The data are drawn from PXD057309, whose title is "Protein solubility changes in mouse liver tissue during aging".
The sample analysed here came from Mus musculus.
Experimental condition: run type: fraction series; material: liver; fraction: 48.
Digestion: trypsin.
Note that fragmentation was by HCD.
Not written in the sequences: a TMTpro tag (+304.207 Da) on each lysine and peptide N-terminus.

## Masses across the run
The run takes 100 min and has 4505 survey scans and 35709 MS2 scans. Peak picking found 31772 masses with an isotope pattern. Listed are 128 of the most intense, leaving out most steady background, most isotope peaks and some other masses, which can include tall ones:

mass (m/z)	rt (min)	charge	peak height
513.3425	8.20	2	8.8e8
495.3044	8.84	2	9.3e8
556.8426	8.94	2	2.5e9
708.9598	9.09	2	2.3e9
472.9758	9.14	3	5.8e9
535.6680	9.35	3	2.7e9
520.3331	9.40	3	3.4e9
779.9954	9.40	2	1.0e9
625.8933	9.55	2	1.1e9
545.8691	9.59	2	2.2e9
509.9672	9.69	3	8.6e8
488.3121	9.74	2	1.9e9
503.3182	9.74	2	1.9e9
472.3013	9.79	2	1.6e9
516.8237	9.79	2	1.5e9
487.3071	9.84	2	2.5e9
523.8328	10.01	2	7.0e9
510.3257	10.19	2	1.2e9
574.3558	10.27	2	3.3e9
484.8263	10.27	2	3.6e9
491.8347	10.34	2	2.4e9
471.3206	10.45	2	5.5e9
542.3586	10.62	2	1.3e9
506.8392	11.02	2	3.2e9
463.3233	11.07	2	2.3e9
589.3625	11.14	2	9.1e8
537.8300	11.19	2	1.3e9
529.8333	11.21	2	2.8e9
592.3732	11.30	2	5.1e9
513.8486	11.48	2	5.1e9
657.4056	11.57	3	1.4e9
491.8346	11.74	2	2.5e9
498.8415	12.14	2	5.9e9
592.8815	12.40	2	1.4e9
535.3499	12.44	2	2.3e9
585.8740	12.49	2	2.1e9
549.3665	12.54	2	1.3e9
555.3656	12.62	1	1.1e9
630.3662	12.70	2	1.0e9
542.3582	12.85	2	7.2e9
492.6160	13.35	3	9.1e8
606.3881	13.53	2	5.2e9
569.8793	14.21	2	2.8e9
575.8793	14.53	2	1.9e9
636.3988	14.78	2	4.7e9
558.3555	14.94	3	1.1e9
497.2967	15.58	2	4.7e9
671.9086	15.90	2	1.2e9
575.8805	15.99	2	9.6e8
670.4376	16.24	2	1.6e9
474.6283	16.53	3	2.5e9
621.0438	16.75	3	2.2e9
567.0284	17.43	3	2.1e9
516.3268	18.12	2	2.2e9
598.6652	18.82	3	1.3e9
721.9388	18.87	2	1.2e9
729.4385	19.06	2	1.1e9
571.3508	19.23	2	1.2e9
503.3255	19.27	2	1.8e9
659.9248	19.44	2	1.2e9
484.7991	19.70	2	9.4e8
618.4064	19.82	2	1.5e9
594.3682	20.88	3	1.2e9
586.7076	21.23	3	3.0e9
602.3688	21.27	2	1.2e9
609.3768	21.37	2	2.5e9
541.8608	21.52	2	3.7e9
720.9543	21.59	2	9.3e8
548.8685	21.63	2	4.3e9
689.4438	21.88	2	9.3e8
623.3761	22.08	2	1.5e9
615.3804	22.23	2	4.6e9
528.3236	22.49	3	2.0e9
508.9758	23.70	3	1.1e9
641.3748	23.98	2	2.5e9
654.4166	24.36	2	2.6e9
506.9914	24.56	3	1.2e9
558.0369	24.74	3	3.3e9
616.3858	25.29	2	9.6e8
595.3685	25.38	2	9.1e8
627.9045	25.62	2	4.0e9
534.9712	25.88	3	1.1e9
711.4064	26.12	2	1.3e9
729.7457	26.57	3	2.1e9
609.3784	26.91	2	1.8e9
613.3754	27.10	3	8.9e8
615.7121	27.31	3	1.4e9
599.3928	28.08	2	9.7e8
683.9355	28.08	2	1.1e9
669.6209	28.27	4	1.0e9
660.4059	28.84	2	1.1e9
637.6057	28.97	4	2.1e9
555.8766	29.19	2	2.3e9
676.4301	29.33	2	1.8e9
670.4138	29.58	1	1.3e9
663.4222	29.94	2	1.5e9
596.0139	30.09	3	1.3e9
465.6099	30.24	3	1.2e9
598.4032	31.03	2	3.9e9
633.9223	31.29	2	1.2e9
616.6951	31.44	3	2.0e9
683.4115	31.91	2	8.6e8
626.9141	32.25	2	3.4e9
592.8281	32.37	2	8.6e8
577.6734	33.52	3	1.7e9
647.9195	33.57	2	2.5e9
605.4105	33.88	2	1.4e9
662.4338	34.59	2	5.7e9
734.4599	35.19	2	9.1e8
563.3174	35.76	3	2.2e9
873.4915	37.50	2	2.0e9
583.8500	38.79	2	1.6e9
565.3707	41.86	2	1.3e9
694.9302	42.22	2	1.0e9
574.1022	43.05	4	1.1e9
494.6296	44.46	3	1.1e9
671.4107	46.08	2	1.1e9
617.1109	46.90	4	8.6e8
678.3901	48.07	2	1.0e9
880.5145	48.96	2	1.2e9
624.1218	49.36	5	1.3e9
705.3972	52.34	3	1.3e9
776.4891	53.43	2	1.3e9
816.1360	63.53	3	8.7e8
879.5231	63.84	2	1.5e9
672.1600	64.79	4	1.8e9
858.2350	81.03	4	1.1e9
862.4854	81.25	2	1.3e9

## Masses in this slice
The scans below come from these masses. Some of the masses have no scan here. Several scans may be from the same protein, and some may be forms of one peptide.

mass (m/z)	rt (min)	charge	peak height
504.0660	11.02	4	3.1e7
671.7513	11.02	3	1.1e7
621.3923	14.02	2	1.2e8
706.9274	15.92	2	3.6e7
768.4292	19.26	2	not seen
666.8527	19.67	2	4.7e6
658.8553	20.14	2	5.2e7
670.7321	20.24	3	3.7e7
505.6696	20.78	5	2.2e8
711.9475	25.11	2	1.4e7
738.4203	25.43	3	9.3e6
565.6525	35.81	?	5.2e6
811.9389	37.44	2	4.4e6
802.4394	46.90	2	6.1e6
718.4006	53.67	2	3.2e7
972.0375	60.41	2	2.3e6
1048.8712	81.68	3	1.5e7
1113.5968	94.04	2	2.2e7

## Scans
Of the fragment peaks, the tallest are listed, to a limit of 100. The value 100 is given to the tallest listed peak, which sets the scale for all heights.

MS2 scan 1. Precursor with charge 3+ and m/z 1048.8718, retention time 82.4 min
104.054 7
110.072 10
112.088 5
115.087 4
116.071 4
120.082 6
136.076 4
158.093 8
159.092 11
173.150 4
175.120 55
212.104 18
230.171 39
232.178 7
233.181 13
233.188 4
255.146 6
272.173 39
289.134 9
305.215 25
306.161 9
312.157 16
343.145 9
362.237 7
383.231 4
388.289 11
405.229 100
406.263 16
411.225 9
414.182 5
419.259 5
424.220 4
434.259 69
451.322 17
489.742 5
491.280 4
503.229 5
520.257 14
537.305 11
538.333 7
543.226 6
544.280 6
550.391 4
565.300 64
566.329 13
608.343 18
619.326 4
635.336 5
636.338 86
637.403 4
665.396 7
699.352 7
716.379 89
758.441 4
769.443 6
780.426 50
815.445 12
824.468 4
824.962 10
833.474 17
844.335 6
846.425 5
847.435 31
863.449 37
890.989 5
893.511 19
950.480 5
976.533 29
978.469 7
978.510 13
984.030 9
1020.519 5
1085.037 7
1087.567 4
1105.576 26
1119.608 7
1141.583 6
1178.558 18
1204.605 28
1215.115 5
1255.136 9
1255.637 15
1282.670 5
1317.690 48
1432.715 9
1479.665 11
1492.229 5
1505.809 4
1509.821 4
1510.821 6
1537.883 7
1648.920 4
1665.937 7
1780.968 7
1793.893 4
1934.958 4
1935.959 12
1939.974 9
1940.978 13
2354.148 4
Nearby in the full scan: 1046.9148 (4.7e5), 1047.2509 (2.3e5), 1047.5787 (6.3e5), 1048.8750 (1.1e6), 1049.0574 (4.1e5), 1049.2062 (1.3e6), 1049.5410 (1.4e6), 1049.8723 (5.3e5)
Identified fragments:
ion	m/z
y1	175.120
y2	306.161
y3	405.229
y4	520.257
y5	619.326
y6	716.379
y7	863.449
y8	976.533
y9	1105.576
y10	1537.883
y10^2	769.443
y11	1665.937
y11^2	833.474
y12	1780.968
y12^2	890.989
y13^2	984.030
y18^2	1255.136
b1	434.259
b2	565.300
b3	636.338
b5	847.435
b6	978.469
b8	1178.558
b10	1479.665
b12^2	1020.519
b13^2	1085.037
b14^2	1141.583
b15^2	1215.115
y1-NH3	158.093
y2-NH3	289.134
y4-NH3	503.229
y6-NH3	699.352
y7-NH3	846.425
y9-H2O	1087.567
y11-NH3	1648.920
y11-H2O^2	824.468
y11-NH3^2	824.962
a1	406.263
a2	537.305
a3	608.343
a6	950.480
int. PN	212.104
int. PVD	312.157
int. PNM	343.145
int. PVDV	411.225
int. MAPN	414.182
int. PNMAE	543.226
imm. M	104.054
imm. R-NH3	112.088
imm. F	120.082
imm. W	159.092
tag ion	305.215
y18^2+i	1255.637
Proposed sequence: EMAPNMAEWDQKELFPVDVMR
Certainty: high
From: Isobutyryl-CoA dehydrogenase, mitochondrial (Acad8, Q9D7B6)

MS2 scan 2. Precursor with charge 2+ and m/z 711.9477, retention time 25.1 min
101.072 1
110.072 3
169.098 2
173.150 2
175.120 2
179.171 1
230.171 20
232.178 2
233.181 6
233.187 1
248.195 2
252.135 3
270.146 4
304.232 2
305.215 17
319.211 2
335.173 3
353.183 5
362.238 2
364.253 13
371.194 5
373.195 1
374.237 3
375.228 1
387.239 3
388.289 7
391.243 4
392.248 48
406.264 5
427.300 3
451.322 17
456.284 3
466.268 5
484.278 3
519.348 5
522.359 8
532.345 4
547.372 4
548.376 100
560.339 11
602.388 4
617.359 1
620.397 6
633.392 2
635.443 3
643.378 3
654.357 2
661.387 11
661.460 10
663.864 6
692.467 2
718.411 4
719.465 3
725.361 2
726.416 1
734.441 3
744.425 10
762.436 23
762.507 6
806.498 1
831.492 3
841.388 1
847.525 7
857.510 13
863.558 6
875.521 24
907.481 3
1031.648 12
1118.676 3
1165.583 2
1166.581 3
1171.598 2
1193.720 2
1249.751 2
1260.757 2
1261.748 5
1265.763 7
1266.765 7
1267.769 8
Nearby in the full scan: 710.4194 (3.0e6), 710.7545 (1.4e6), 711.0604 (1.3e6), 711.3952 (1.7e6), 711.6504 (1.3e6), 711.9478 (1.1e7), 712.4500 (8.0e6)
Identified fragments:
ion	m/z
y1	451.322
y2	548.376
y3	661.460
y4	762.507
y5	863.558
y7	1031.648
b1	392.248
b3	560.339
b4	661.387
b5	762.436
b6	875.521
b4-H2O	643.378
b5-H2O	744.425
b6-H2O	857.510
a1	364.253
a3	532.345
a4	633.392
a5	734.441
a6	847.525
int. PA	169.098
int. PAT-H2O	252.135
int. PAT	270.146
int. PATT	371.194
int. PATTL	484.278
tag ion	305.215
Proposed sequence: SPATTLPK
Certainty: high
From: Microtubule-associated protein 4 (Map4, P27546)

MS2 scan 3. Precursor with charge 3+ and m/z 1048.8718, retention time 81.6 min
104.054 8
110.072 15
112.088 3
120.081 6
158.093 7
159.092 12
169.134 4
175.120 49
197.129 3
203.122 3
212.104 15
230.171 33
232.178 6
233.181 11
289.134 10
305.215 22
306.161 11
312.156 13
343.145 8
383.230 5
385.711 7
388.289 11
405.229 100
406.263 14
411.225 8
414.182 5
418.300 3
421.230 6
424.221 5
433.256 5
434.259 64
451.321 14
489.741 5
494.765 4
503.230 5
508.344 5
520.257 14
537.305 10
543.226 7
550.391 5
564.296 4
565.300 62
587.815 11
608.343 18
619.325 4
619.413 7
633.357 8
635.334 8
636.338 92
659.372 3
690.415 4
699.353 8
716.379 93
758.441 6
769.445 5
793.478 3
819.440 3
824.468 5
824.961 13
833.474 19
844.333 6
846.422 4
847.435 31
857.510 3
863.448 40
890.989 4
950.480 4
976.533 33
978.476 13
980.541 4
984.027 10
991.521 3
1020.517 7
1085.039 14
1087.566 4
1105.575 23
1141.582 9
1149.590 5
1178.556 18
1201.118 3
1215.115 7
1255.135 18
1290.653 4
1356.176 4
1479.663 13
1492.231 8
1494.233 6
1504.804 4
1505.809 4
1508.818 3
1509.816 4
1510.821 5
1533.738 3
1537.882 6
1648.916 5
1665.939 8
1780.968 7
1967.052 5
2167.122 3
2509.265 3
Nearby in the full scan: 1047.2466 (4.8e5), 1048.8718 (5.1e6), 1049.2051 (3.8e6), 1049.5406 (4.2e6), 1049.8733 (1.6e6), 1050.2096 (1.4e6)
The same precursor as scan 1. Shared peaks include that scan's y10, y10^2, y11, y11^2, y12, y12^2, y13^2 and y18^2.
Identified fragments:
ion	m/z
y1	175.120
y2	306.161
y3	405.229
y4	520.257
y5	619.325
y6	716.379
y7	863.448
y8	976.533
y9	1105.575
y10	1537.882
y10^2	769.445
y11	1665.939
y11^2	833.474
y12	1780.968
y12^2	890.989
y13	1967.052
y13^2	984.027
y15	2167.122
y16^2	1149.590
y18	2509.265
y18^2	1255.135
y19^2	1290.653
y20^2	1356.176
b1	434.259
b2	565.300
b3	636.338
b5	847.435
b6	978.476
b8	1178.556
b10	1479.663
b12^2	1020.517
b13^2	1085.039
b14^2	1141.582
b15^2	1215.115
y1-NH3	158.093
y2-NH3	289.134
y4-NH3	503.230
y6-NH3	699.353
y7-NH3	846.422
y9-H2O	1087.566
y11-NH3	1648.916
y11-H2O^2	824.468
y11-NH3^2	824.961
a1	406.263
a2	537.305
a3	608.343
a5	819.440
a6	950.480
int. PV-CO	169.134
int. PV	197.129
int. PN	212.104
int. PVD	312.156
int. PNM	343.145
int. PVDV	411.225
int. MAPN	414.182
int. PNMAE	543.226
int. QKE	690.415
imm. M	104.054
imm. R-NH3	112.088
imm. F	120.081
imm. W	159.092
tag ion	305.215
Proposed sequence: EMAPNMAEWDQKELFPVDVMR
Certainty: high
From: Isobutyryl-CoA dehydrogenase, mitochondrial (Acad8, Q9D7B6)

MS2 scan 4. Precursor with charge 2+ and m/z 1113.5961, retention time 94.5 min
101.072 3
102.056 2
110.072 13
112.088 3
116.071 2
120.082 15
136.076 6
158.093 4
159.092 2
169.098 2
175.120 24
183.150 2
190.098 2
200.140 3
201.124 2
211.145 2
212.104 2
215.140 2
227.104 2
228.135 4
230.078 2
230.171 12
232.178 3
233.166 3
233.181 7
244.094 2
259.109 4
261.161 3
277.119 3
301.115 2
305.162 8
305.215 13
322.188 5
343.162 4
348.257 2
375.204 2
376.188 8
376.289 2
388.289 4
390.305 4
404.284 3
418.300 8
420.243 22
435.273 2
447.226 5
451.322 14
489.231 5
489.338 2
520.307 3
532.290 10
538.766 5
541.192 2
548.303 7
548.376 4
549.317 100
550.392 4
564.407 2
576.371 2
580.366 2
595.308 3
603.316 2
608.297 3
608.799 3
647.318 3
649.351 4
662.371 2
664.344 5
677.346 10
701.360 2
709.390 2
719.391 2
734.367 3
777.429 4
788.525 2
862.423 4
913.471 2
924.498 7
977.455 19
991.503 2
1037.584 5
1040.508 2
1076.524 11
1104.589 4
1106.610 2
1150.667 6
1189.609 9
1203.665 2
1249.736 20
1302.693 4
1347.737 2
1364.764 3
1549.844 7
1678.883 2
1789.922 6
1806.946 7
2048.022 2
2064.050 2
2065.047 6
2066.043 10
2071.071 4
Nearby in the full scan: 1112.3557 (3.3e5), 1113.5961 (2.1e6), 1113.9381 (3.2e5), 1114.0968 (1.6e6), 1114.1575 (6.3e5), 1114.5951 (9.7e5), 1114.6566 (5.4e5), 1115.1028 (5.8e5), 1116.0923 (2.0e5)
Identified fragments:
ion	m/z
y1	175.120
y2	322.188
y3	435.273
y4	549.317
y5	664.344
y6	777.429
y7	924.498
y8	1037.584
y9	1150.667
y10	1249.736
y11	1364.764
y13	1549.844
y14	1678.883
y15	1806.946
b1	420.243
b2	548.303
b3	677.346
b4	734.367
b5	862.423
b6	977.455
b7	1076.524
b8	1189.609
b9	1302.693
y1-NH3	158.093
y2-NH3	305.162
y4-NH3	532.290
y5-NH3	647.318
y11-NH3	1347.737
y15-NH3	1789.922
a2	520.307
a3	649.351
precursor-H2O^2	1104.589
int. NI-CO	200.140
int. NI	228.135
int. DN	230.078
int. LF-CO	233.166
int. QD	244.094
int. LF	261.161
int. GQD	301.115
int. QDV	343.162
int. NIF	375.204
int. FID	376.188
imm. Q	101.072
imm. E	102.056
imm. R-NH3	112.088
imm. F	120.082
tag ion	305.215
Proposed sequence: DQEGQDVLLFIDNIFR
Certainty: high
From: ATP synthase F(1) complex catalytic subunit beta, mitochondrial (Atp5f1b, P56480)

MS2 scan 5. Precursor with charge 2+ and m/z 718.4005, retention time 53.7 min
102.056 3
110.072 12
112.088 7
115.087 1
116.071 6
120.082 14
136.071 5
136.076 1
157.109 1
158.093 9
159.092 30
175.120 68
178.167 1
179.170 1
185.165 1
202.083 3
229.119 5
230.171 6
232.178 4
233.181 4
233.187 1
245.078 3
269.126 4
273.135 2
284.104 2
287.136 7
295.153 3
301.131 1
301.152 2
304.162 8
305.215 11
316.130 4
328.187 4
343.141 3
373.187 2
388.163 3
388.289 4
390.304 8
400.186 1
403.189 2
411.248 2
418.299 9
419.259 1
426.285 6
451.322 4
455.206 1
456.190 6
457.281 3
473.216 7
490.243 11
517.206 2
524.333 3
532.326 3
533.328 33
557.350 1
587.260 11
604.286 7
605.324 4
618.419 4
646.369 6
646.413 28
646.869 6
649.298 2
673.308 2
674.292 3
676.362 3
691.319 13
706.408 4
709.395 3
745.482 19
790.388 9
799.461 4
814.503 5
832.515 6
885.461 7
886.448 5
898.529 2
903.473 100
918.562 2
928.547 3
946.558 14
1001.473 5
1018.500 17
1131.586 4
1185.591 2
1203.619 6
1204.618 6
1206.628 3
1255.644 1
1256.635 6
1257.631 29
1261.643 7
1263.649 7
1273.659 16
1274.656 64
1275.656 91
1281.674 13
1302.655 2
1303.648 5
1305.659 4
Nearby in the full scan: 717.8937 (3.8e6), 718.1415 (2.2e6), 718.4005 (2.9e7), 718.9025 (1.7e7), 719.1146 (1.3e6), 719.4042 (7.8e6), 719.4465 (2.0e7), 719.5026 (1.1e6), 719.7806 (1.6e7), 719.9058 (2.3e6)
Identified fragments:
ion	m/z
y1	175.120
y2	304.162
y3	490.243
y4	604.286
y5	691.319
y6	790.388
y7	903.473
y8	1018.500
b1	418.299
b2	533.328
b3	646.413
b4	745.482
b5	832.515
b6	946.558
y1-H2O	157.109
y1-NH3	158.093
y2-NH3	287.136
y3-NH3	473.216
y4-NH3	587.260
y5-H2O	673.308
y5-NH3	674.292
y7-H2O	885.461
y7-NH3	886.448
y8-NH3	1001.473
b5-H2O	814.503
b6-H2O	928.547
a1	390.304
a3	618.419
a6	918.562
precursor-H2O^2	709.395
int. SN	202.083
int. DL	229.119
int. NW-CO	273.135
int. NW	301.131
int. VSN	301.152
int. WE	316.130
int. DLV	328.187
int. SNW	388.163
int. SNWE	517.206
imm. E	102.056
imm. R-NH3	112.088
imm. W	159.092
tag ion	305.215
Proposed sequence: LDLVSNWER
Certainty: high
From: Spectrin alpha chain, erythrocytic 1 (Spta1, P08032)

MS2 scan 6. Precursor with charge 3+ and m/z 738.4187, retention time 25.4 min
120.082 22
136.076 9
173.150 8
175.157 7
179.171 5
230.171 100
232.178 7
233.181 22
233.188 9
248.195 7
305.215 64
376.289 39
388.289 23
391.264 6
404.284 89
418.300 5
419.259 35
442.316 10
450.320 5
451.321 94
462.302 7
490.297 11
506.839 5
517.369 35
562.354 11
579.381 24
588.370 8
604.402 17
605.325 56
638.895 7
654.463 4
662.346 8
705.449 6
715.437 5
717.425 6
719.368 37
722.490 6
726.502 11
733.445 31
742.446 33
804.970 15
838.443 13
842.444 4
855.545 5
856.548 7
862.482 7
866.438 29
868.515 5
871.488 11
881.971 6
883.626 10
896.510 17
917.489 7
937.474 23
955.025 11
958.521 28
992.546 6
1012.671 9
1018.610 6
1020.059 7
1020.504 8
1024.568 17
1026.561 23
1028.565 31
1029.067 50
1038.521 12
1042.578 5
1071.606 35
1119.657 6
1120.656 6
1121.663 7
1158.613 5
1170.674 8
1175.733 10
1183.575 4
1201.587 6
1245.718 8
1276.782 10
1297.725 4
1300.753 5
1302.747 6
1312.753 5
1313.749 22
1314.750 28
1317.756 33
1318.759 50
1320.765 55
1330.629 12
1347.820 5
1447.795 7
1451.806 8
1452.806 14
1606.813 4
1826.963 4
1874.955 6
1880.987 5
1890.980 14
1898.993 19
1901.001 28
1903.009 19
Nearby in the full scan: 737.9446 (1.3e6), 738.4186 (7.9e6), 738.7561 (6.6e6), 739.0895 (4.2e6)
Identified fragments:
ion	m/z
y1	451.321
y2	883.626
y2^2	442.316
y3	1012.671
y3^2	506.839
y4	1175.733
y4^2	588.370
y5	1276.782
y5^2	638.895
y6	1347.820
y9^2	804.970
y10^2	862.482
b1	419.259
b2	490.297
b3	605.325
b4	662.346
b5	719.368
b6	866.438
b7	937.474
b8	1038.521
b9	1201.587
b10	1330.629
b11^2	881.971
b8-H2O	1020.504
b9-H2O	1183.575
a1	391.264
a2	462.302
a6	838.443
imm. F	120.082
imm. Y	136.076
tag ion	305.215
Proposed sequence: NADGGFATYEKK
Certainty: high
From: Lanosterol synthase (Lss, Q8BLN5)

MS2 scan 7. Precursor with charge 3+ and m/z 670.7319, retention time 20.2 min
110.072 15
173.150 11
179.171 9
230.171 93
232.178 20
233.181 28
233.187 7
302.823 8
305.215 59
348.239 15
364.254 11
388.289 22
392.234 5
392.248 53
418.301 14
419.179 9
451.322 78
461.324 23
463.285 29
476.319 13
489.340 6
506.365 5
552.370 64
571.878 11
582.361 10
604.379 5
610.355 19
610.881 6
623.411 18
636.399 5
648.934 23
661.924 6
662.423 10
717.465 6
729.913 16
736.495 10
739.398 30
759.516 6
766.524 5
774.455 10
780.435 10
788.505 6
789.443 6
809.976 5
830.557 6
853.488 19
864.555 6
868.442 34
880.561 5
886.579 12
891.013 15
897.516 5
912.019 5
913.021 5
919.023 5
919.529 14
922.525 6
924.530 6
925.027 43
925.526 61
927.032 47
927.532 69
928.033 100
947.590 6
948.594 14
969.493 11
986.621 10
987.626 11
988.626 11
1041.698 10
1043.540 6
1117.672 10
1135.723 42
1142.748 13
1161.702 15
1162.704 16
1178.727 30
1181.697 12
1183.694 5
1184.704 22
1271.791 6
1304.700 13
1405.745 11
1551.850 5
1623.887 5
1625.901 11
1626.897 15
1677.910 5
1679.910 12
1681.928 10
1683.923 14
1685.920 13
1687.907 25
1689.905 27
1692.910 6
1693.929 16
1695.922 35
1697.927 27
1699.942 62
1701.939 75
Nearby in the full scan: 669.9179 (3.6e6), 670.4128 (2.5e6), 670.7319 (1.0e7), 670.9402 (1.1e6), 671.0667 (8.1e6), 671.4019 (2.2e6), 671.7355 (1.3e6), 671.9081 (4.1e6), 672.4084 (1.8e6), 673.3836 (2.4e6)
Identified fragments:
ion	m/z
y1	451.322
y2	552.370
y4	1041.698
y5	1142.748
y5^2	571.878
y6	1271.791
y6^2	636.399
y8^2	774.455
y9^2	809.976
b1	392.248
b2	463.285
b3	610.355
b4	739.398
b5	868.442
b6	969.493
b8^2	729.913
b9^2	780.435
a1	364.254
a3	582.361
tag ion	305.215
Proposed sequence: SAFEETGKTK
Certainty: high
From: Protein canopy homolog 3 (Cnpy3, Q9DAU1)

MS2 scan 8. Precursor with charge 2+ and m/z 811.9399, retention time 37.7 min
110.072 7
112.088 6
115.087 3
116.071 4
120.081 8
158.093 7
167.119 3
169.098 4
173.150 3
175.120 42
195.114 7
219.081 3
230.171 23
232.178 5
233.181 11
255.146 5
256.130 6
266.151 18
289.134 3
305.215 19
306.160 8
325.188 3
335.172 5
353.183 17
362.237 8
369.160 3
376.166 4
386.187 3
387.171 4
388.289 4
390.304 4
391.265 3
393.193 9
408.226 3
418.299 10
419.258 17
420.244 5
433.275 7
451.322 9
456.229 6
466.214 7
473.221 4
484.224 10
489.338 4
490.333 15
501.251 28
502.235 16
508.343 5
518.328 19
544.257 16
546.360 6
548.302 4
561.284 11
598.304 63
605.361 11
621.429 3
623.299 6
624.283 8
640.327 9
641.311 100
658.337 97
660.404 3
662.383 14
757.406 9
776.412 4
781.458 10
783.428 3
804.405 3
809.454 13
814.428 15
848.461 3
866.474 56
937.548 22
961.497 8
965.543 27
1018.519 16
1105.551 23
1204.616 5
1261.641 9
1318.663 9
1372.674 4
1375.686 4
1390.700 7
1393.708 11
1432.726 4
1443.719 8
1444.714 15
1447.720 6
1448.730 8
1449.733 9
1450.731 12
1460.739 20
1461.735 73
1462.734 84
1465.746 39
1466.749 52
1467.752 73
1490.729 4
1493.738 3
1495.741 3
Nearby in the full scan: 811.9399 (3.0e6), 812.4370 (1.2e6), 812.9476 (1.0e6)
Identified fragments:
ion	m/z
y1	175.120
y2	306.160
y3	393.193
y5	561.284
y6	658.337
y7	757.406
y8	814.428
y9	961.497
y10	1018.519
y11	1105.551
y12	1204.616
y13	1261.641
b1	362.237
b2	419.258
b3	518.328
b4	605.361
b5	662.383
b6	809.454
b7	866.474
b8	965.543
y1-NH3	158.093
y2-NH3	289.134
y3-NH3	376.166
y5-NH3	544.257
y6-H2O	640.327
y6-NH3	641.311
y10-NH3^2	501.251
b7-H2O	848.461
a2	391.265
a3	490.333
a6	781.458
a8	937.548
int. PP-CO	167.119
int. PA	169.098
int. PP	195.114
int. SM	219.081
int. PAS	256.130
int. PPA	266.151
int. PPAS	353.183
int. PASM	387.171
int. PPASM	484.224
imm. R-NH3	112.088
imm. F	120.081
tag ion	305.215
Proposed sequence: GGVSGFGVPPASMR
Certainty: high
From: Derlin-1 (Derl1, Q99J56)

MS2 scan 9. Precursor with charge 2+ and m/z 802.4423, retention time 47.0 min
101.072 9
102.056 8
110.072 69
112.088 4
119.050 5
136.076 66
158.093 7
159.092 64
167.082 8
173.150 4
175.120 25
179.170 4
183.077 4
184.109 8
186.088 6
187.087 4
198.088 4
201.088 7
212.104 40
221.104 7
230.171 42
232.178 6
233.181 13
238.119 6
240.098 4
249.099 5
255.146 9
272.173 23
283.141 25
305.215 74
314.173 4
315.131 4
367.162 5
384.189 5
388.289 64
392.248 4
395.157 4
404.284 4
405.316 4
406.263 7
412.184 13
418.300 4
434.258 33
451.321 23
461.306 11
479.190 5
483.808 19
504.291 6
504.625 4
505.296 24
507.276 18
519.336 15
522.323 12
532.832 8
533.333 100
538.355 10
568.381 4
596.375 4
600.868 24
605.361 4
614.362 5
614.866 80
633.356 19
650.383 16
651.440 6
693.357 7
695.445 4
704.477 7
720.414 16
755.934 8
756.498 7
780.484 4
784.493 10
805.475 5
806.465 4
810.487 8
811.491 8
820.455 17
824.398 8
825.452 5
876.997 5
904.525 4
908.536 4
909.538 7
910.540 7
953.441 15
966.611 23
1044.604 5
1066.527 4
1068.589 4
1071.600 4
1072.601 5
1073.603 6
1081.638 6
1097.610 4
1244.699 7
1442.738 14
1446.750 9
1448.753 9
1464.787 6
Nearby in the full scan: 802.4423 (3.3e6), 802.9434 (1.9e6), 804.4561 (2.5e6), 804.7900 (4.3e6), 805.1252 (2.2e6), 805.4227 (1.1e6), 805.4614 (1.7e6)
Identified fragments:
ion	m/z
y1	451.321
y2	538.355
y3	651.440
y4	780.484
y6	1097.610
b1	392.248
b2	507.276
b3	693.357
b4	824.398
b5	953.441
b6	1066.527
imm. E	102.056
imm. W	159.092
tag ion	305.215
Proposed sequence: SDWMELSK
Certainty: fairly high
From: Dihydropyrimidine dehydrogenase [NADP(+)] (Dpyd, Q8CHR6)

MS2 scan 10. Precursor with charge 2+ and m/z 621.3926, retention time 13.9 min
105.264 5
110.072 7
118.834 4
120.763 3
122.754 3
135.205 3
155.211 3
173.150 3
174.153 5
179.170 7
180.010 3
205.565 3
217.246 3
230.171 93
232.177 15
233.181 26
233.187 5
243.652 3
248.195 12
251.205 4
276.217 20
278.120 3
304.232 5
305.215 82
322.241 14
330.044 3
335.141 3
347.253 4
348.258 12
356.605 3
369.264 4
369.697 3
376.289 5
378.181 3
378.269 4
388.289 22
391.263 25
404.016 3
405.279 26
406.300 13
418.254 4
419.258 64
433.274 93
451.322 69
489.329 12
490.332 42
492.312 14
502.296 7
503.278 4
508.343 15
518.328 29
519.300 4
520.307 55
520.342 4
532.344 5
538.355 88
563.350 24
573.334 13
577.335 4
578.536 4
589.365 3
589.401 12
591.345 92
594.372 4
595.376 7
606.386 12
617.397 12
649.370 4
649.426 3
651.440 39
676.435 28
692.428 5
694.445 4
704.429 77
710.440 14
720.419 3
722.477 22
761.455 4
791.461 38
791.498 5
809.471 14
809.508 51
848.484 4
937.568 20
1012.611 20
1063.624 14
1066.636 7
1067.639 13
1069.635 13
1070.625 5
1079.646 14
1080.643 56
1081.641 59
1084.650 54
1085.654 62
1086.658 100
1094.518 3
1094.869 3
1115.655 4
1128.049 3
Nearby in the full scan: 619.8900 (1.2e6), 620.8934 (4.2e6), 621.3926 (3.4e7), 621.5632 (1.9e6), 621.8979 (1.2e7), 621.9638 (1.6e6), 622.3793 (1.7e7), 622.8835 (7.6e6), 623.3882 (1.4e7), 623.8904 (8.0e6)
Identified fragments:
ion	m/z
y1	451.322
y2	538.355
y3	651.440
y4	722.477
y5	809.508
b2	433.274
b3	520.307
b4	591.345
b5	704.429
b6	791.461
y2-H2O	520.342
y5-H2O	791.498
b3-H2O	502.296
b4-H2O	573.334
a1	348.258
a2	405.279
a3	492.312
a4	563.350
a5	676.435
tag ion	305.215
Proposed sequence: AGSAISK
Certainty: high
From: Endonuclease 8-like 3 (Neil3, Q8K203)

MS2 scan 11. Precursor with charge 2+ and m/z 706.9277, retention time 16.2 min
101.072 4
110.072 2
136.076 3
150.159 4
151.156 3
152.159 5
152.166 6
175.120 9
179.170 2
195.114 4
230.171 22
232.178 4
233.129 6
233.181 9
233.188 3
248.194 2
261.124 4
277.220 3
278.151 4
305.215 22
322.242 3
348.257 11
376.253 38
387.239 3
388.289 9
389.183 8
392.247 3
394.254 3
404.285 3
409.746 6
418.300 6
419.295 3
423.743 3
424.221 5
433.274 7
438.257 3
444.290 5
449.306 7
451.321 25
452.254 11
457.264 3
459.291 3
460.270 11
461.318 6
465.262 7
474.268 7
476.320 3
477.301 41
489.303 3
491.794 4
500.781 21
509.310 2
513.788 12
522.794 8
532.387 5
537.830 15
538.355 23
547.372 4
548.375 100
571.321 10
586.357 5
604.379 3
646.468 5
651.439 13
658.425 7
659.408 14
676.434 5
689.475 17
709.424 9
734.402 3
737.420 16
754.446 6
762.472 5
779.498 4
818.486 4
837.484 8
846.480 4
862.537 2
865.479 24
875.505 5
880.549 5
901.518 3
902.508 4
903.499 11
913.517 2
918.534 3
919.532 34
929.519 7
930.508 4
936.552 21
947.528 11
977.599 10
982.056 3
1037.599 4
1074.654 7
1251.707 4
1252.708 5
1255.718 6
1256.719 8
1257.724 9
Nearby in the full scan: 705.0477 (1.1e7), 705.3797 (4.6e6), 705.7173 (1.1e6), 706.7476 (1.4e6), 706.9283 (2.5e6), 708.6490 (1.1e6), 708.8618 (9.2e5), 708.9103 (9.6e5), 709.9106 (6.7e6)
Identified fragments:
ion	m/z
y1	451.321
y2	548.375
y3	676.434
y5	936.552
y6	1037.599
b1	376.253
b2	477.301
b4	737.420
b5	865.479
y3-H2O	658.425
y3-NH3	659.408
y5-NH3	919.532
y5-NH3^2	460.270
b2-H2O	459.291
a1	348.257
a2	449.306
a4	709.424
a5	837.484
int. PY-CO	233.129
int. PY	261.124
int. PYQ	389.183
imm. Q	101.072
imm. Y	136.076
tag ion	305.215
Proposed sequence: ATPYQPK
Certainty: high
From: Dihydropyrimidine dehydrogenase [NADP(+)] (Dpyd, Q8CHR6)

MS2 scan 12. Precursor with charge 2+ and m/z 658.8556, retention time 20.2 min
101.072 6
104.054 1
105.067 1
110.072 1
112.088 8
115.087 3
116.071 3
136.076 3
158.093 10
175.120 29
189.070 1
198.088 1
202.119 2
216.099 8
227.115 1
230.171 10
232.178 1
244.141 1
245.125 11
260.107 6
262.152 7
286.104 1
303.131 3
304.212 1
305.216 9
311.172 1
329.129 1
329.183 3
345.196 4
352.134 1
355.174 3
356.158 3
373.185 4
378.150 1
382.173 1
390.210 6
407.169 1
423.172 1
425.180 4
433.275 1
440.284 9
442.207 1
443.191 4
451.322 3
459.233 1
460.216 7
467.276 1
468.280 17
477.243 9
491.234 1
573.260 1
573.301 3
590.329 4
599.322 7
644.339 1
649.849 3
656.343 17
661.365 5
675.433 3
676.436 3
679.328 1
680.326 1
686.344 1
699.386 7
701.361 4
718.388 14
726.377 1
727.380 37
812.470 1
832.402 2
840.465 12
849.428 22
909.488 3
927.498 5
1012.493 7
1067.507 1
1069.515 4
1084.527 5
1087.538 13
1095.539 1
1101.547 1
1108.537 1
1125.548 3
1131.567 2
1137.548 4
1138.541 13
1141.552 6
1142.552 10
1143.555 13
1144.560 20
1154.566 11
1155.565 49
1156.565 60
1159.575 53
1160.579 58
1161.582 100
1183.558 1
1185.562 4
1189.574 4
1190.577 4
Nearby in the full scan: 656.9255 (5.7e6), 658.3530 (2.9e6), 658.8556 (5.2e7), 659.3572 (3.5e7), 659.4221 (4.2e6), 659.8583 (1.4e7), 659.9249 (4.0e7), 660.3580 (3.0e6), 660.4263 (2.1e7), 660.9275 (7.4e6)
Identified fragments:
ion	m/z
y1	175.120
y2	262.152
y3	390.210
y4	477.243
y5	590.329
y6	661.365
y7	718.388
y8	849.428
b1	468.280
b2	599.322
b3	656.343
b4	727.380
b5	840.465
b6	927.498
y1-NH3	158.093
y2-H2O	244.141
y2-NH3	245.125
y3-NH3	373.185
y4-H2O	459.233
y4-NH3	460.216
y5-NH3	573.301
y6-NH3	644.339
y7-NH3	701.361
y8-NH3	832.402
b6-H2O	909.488
a1	440.284
a4	699.386
a5	812.470
precursor-H2O^2	649.849
int. MGA	260.107
int. SQS	303.131
int. LSQ-H2O	311.172
int. LSQ	329.183
imm. Q	101.072
imm. M	104.054
imm. R-NH3	112.088
imm. Y	136.076
tag ion	305.216
Proposed sequence: YMGALSQSR
Certainty: high
From: Hydroxylysine kinase (Hykk, Q5U5V2)

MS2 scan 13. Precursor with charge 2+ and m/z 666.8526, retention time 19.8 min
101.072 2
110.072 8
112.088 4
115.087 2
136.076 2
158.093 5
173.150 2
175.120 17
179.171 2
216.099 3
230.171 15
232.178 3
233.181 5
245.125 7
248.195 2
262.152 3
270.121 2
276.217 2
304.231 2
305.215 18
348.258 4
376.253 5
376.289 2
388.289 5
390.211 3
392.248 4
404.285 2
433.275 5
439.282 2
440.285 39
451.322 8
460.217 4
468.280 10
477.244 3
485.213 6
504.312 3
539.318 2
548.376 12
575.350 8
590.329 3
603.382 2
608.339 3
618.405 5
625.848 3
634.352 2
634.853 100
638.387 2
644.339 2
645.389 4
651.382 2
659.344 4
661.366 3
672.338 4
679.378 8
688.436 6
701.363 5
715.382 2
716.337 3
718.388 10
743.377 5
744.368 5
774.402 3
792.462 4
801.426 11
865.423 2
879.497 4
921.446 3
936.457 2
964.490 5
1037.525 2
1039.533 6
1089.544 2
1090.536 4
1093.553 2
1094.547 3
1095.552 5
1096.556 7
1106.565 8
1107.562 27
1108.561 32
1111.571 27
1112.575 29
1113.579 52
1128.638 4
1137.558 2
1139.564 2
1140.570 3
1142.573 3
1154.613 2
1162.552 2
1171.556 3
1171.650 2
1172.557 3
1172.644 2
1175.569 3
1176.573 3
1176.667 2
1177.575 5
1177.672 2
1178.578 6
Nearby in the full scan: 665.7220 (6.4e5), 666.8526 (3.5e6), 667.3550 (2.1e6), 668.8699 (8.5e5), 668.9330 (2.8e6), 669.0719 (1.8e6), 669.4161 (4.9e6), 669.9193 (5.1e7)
Relative to scan 12, the neutral mass is about 15.99 Da heavier. Recurring here: that scan's b1, y1, y2, y3, y4, y5, y6 and y7. Shifted by that mass: that scan's b3 to 672.338, b4 to 743.377, y8 to 865.423.
Identified fragments:
ion	m/z
y1	175.120
y2	262.152
y3	390.211
y4	477.244
y5	590.329
y6	661.366
y7	718.388
y8	865.423
b1	468.280
b3	672.338
b4	743.377
y1-NH3	158.093
y2-NH3	245.125
y4-NH3	460.217
y7-NH3	701.363
y8-CH4SO	801.426
b3-CH4SO	608.339
b4-CH4SO	679.378
b5-CH4SO	792.462
b6-CH4SO	879.497
b8-H2O	1140.570
a1	440.285
a3	644.339
a4	715.382
precursor-CH4SO^2	634.853
imm. Q	101.072
imm. R-NH3	112.088
imm. Y	136.076
tag ion	305.215
Proposed sequence: YM[Oxidation]GALSQSR
Certainty: high
From: Hydroxylysine kinase (Hykk, Q5U5V2)

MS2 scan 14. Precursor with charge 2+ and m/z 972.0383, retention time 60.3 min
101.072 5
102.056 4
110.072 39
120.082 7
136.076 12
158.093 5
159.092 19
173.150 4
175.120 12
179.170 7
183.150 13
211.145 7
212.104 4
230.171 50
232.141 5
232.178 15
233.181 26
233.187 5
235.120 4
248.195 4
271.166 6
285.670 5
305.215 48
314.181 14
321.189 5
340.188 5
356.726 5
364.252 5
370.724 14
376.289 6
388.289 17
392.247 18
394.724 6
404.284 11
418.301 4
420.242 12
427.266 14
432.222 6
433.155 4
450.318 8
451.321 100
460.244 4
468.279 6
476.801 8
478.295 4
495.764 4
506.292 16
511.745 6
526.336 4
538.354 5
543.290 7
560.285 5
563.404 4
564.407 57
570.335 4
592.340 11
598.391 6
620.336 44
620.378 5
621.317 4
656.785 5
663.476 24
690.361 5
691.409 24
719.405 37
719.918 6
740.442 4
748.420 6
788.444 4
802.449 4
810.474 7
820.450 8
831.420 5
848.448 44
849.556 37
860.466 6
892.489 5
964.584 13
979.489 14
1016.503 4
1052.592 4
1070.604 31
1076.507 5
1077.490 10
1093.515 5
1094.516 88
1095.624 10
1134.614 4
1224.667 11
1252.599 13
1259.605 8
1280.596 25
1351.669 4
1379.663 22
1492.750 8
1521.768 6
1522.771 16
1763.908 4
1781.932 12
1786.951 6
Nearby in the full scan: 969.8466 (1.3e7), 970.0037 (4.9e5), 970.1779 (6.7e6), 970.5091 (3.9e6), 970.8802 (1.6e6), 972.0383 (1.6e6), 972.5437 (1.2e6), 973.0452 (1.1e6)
Identified fragments:
ion	m/z
y1	451.321
y2	564.407
y3	663.476
y4	849.556
y5	964.584
y6	1095.624
y7	1224.667
b1	392.247
b2	506.292
b3	620.336
b4	719.405
b5	848.448
b6	979.489
b7	1094.516
b8	1280.596
b9	1379.663
b10	1492.750
b5-NH3	831.420
b7-H2O	1076.507
b7-NH3	1077.490
a1	364.252
a2	478.295
a3	592.340
a4	691.409
a5	820.450
a8	1252.599
a9	1351.669
int. MDW	433.155
imm. E	102.056
imm. W	159.092
tag ion	305.215
Proposed sequence: SNNVEMDWVLK
Certainty: high
From: Heterogeneous nuclear ribonucleoprotein H (Hnrnph1, O35737)

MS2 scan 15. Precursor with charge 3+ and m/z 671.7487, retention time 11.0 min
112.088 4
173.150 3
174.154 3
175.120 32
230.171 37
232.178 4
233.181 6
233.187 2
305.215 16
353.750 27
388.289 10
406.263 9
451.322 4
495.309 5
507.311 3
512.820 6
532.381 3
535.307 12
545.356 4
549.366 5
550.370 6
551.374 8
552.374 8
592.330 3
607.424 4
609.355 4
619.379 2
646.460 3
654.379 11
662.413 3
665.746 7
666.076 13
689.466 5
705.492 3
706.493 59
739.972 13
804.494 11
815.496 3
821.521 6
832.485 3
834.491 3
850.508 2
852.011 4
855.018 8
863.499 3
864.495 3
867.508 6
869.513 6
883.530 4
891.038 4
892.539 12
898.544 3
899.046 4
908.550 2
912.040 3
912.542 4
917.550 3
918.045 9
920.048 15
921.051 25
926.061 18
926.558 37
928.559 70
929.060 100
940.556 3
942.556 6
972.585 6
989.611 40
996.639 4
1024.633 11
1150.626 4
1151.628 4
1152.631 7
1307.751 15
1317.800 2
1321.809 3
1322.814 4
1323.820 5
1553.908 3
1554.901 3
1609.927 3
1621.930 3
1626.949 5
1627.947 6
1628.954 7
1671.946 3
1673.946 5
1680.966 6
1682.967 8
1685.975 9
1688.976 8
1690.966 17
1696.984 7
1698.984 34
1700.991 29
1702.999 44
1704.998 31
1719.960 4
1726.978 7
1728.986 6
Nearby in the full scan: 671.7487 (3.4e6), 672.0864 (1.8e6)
Identified fragments:
ion	m/z
y1	175.120
y2	607.424
y3	706.493
y3^2	353.750
y4	821.521
y6	989.611
y6^2	495.309
y8^2	739.972
y9^2	804.494
b1	406.263
b2	535.307
b3	592.330
b4	1024.633
b4^2	512.820
b7	1307.751
b7^2	654.379
y3-NH3	689.466
y6-NH3	972.585
a2	507.311
a4	996.639
precursor-H2O^3	665.746
precursor-NH3^3	666.076
int. EGK	619.379
int. PADVK	815.496
imm. R-NH3	112.088
tag ion	305.215
Proposed sequence: TEGKPADVKR
Certainty: high
From: Microtubule-associated protein 4 (Map4, P27546)

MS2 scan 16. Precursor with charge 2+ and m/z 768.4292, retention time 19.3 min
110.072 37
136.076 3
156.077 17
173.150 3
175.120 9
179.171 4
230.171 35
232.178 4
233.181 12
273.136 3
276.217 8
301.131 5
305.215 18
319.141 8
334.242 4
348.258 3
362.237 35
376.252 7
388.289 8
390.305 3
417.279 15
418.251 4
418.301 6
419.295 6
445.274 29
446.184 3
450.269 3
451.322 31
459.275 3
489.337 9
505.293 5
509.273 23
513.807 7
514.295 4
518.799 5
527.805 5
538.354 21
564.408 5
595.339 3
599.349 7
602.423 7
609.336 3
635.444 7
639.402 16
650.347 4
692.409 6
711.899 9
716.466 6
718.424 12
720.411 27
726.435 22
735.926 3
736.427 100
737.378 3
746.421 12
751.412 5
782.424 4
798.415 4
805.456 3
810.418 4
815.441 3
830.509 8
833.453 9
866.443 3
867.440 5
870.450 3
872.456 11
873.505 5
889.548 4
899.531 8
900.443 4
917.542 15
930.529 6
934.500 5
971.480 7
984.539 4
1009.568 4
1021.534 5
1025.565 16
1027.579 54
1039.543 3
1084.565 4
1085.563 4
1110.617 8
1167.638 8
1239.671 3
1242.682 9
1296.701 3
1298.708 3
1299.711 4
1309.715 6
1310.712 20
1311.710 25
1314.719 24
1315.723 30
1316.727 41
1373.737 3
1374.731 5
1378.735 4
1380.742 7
Identified fragments:
ion	m/z
y1	451.322
y2	538.354
y3	639.402
y4	726.435
y5	873.505
y6	930.529
y7	1027.579
y7^2	514.295
b1	362.237
b2	509.273
b5	810.418
y7-H2O	1009.568
y7-H2O^2	505.293
y8-CH4SO	1110.617
b2-CH4SO	445.274
b4-CH4SO	599.349
b5-CH4SO	746.421
b6-CH4SO	833.453
b7-CH4SO	934.500
b8-CH4SO	1021.534
a1	334.242
a5	782.424
precursor-CH4SO^2	736.427
tag ion	305.215
Proposed sequence: GM[Oxidation]PGFSTSK
Certainty: high
From: Isovaleryl-CoA dehydrogenase, mitochondrial (Ivd, Q9JHI5)

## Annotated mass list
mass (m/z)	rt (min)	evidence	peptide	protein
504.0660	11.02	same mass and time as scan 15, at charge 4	TEGKPADVKR	Map4
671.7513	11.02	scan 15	TEGKPADVKR	Map4
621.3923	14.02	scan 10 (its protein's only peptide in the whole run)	AGSAISK	Neil3 (rests on one peptide)
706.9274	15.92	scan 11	ATPYQPK	Dpyd
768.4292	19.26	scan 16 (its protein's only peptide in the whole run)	GM[Oxidation]PGFSTSK	Ivd (rests on one peptide)
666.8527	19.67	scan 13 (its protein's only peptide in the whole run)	YM[Oxidation]GALSQSR	Hykk (rests on one peptide)
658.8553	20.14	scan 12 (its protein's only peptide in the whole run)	YMGALSQSR	Hykk (rests on one peptide)
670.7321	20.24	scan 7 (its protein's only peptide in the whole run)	SAFEETGKTK	Cnpy3 (rests on one peptide)
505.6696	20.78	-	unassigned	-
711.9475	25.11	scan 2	SPATTLPK	Map4
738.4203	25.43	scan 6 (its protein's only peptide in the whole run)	NADGGFATYEKK	Lss (rests on one peptide)
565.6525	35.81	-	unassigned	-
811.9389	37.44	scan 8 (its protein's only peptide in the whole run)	GGVSGFGVPPASMR	Derl1 (rests on one peptide)
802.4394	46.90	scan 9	SDWMELSK	Dpyd
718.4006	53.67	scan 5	LDLVSNWER	Spta1
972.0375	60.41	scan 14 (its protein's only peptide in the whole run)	SNNVEMDWVLK	Hnrnph1 (rests on one peptide)
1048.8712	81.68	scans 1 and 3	EMAPNMAEWDQKELFPVDVMR	Acad8
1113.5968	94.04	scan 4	DQEGQDVLLFIDNIFR	Atp5f1b

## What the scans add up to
- Scans 2 and 15: 2 peptides of Microtubule-associated protein 4 (Map4, P27546). These scans cover residues 798-805 and 812-821 of its 1125 residues.
- Scans 9 and 11: 2 peptides of Dihydropyrimidine dehydrogenase [NADP(+)] (Dpyd, Q8CHR6). These scans cover residues 648-655 and 1008-1014 of its 1025 residues.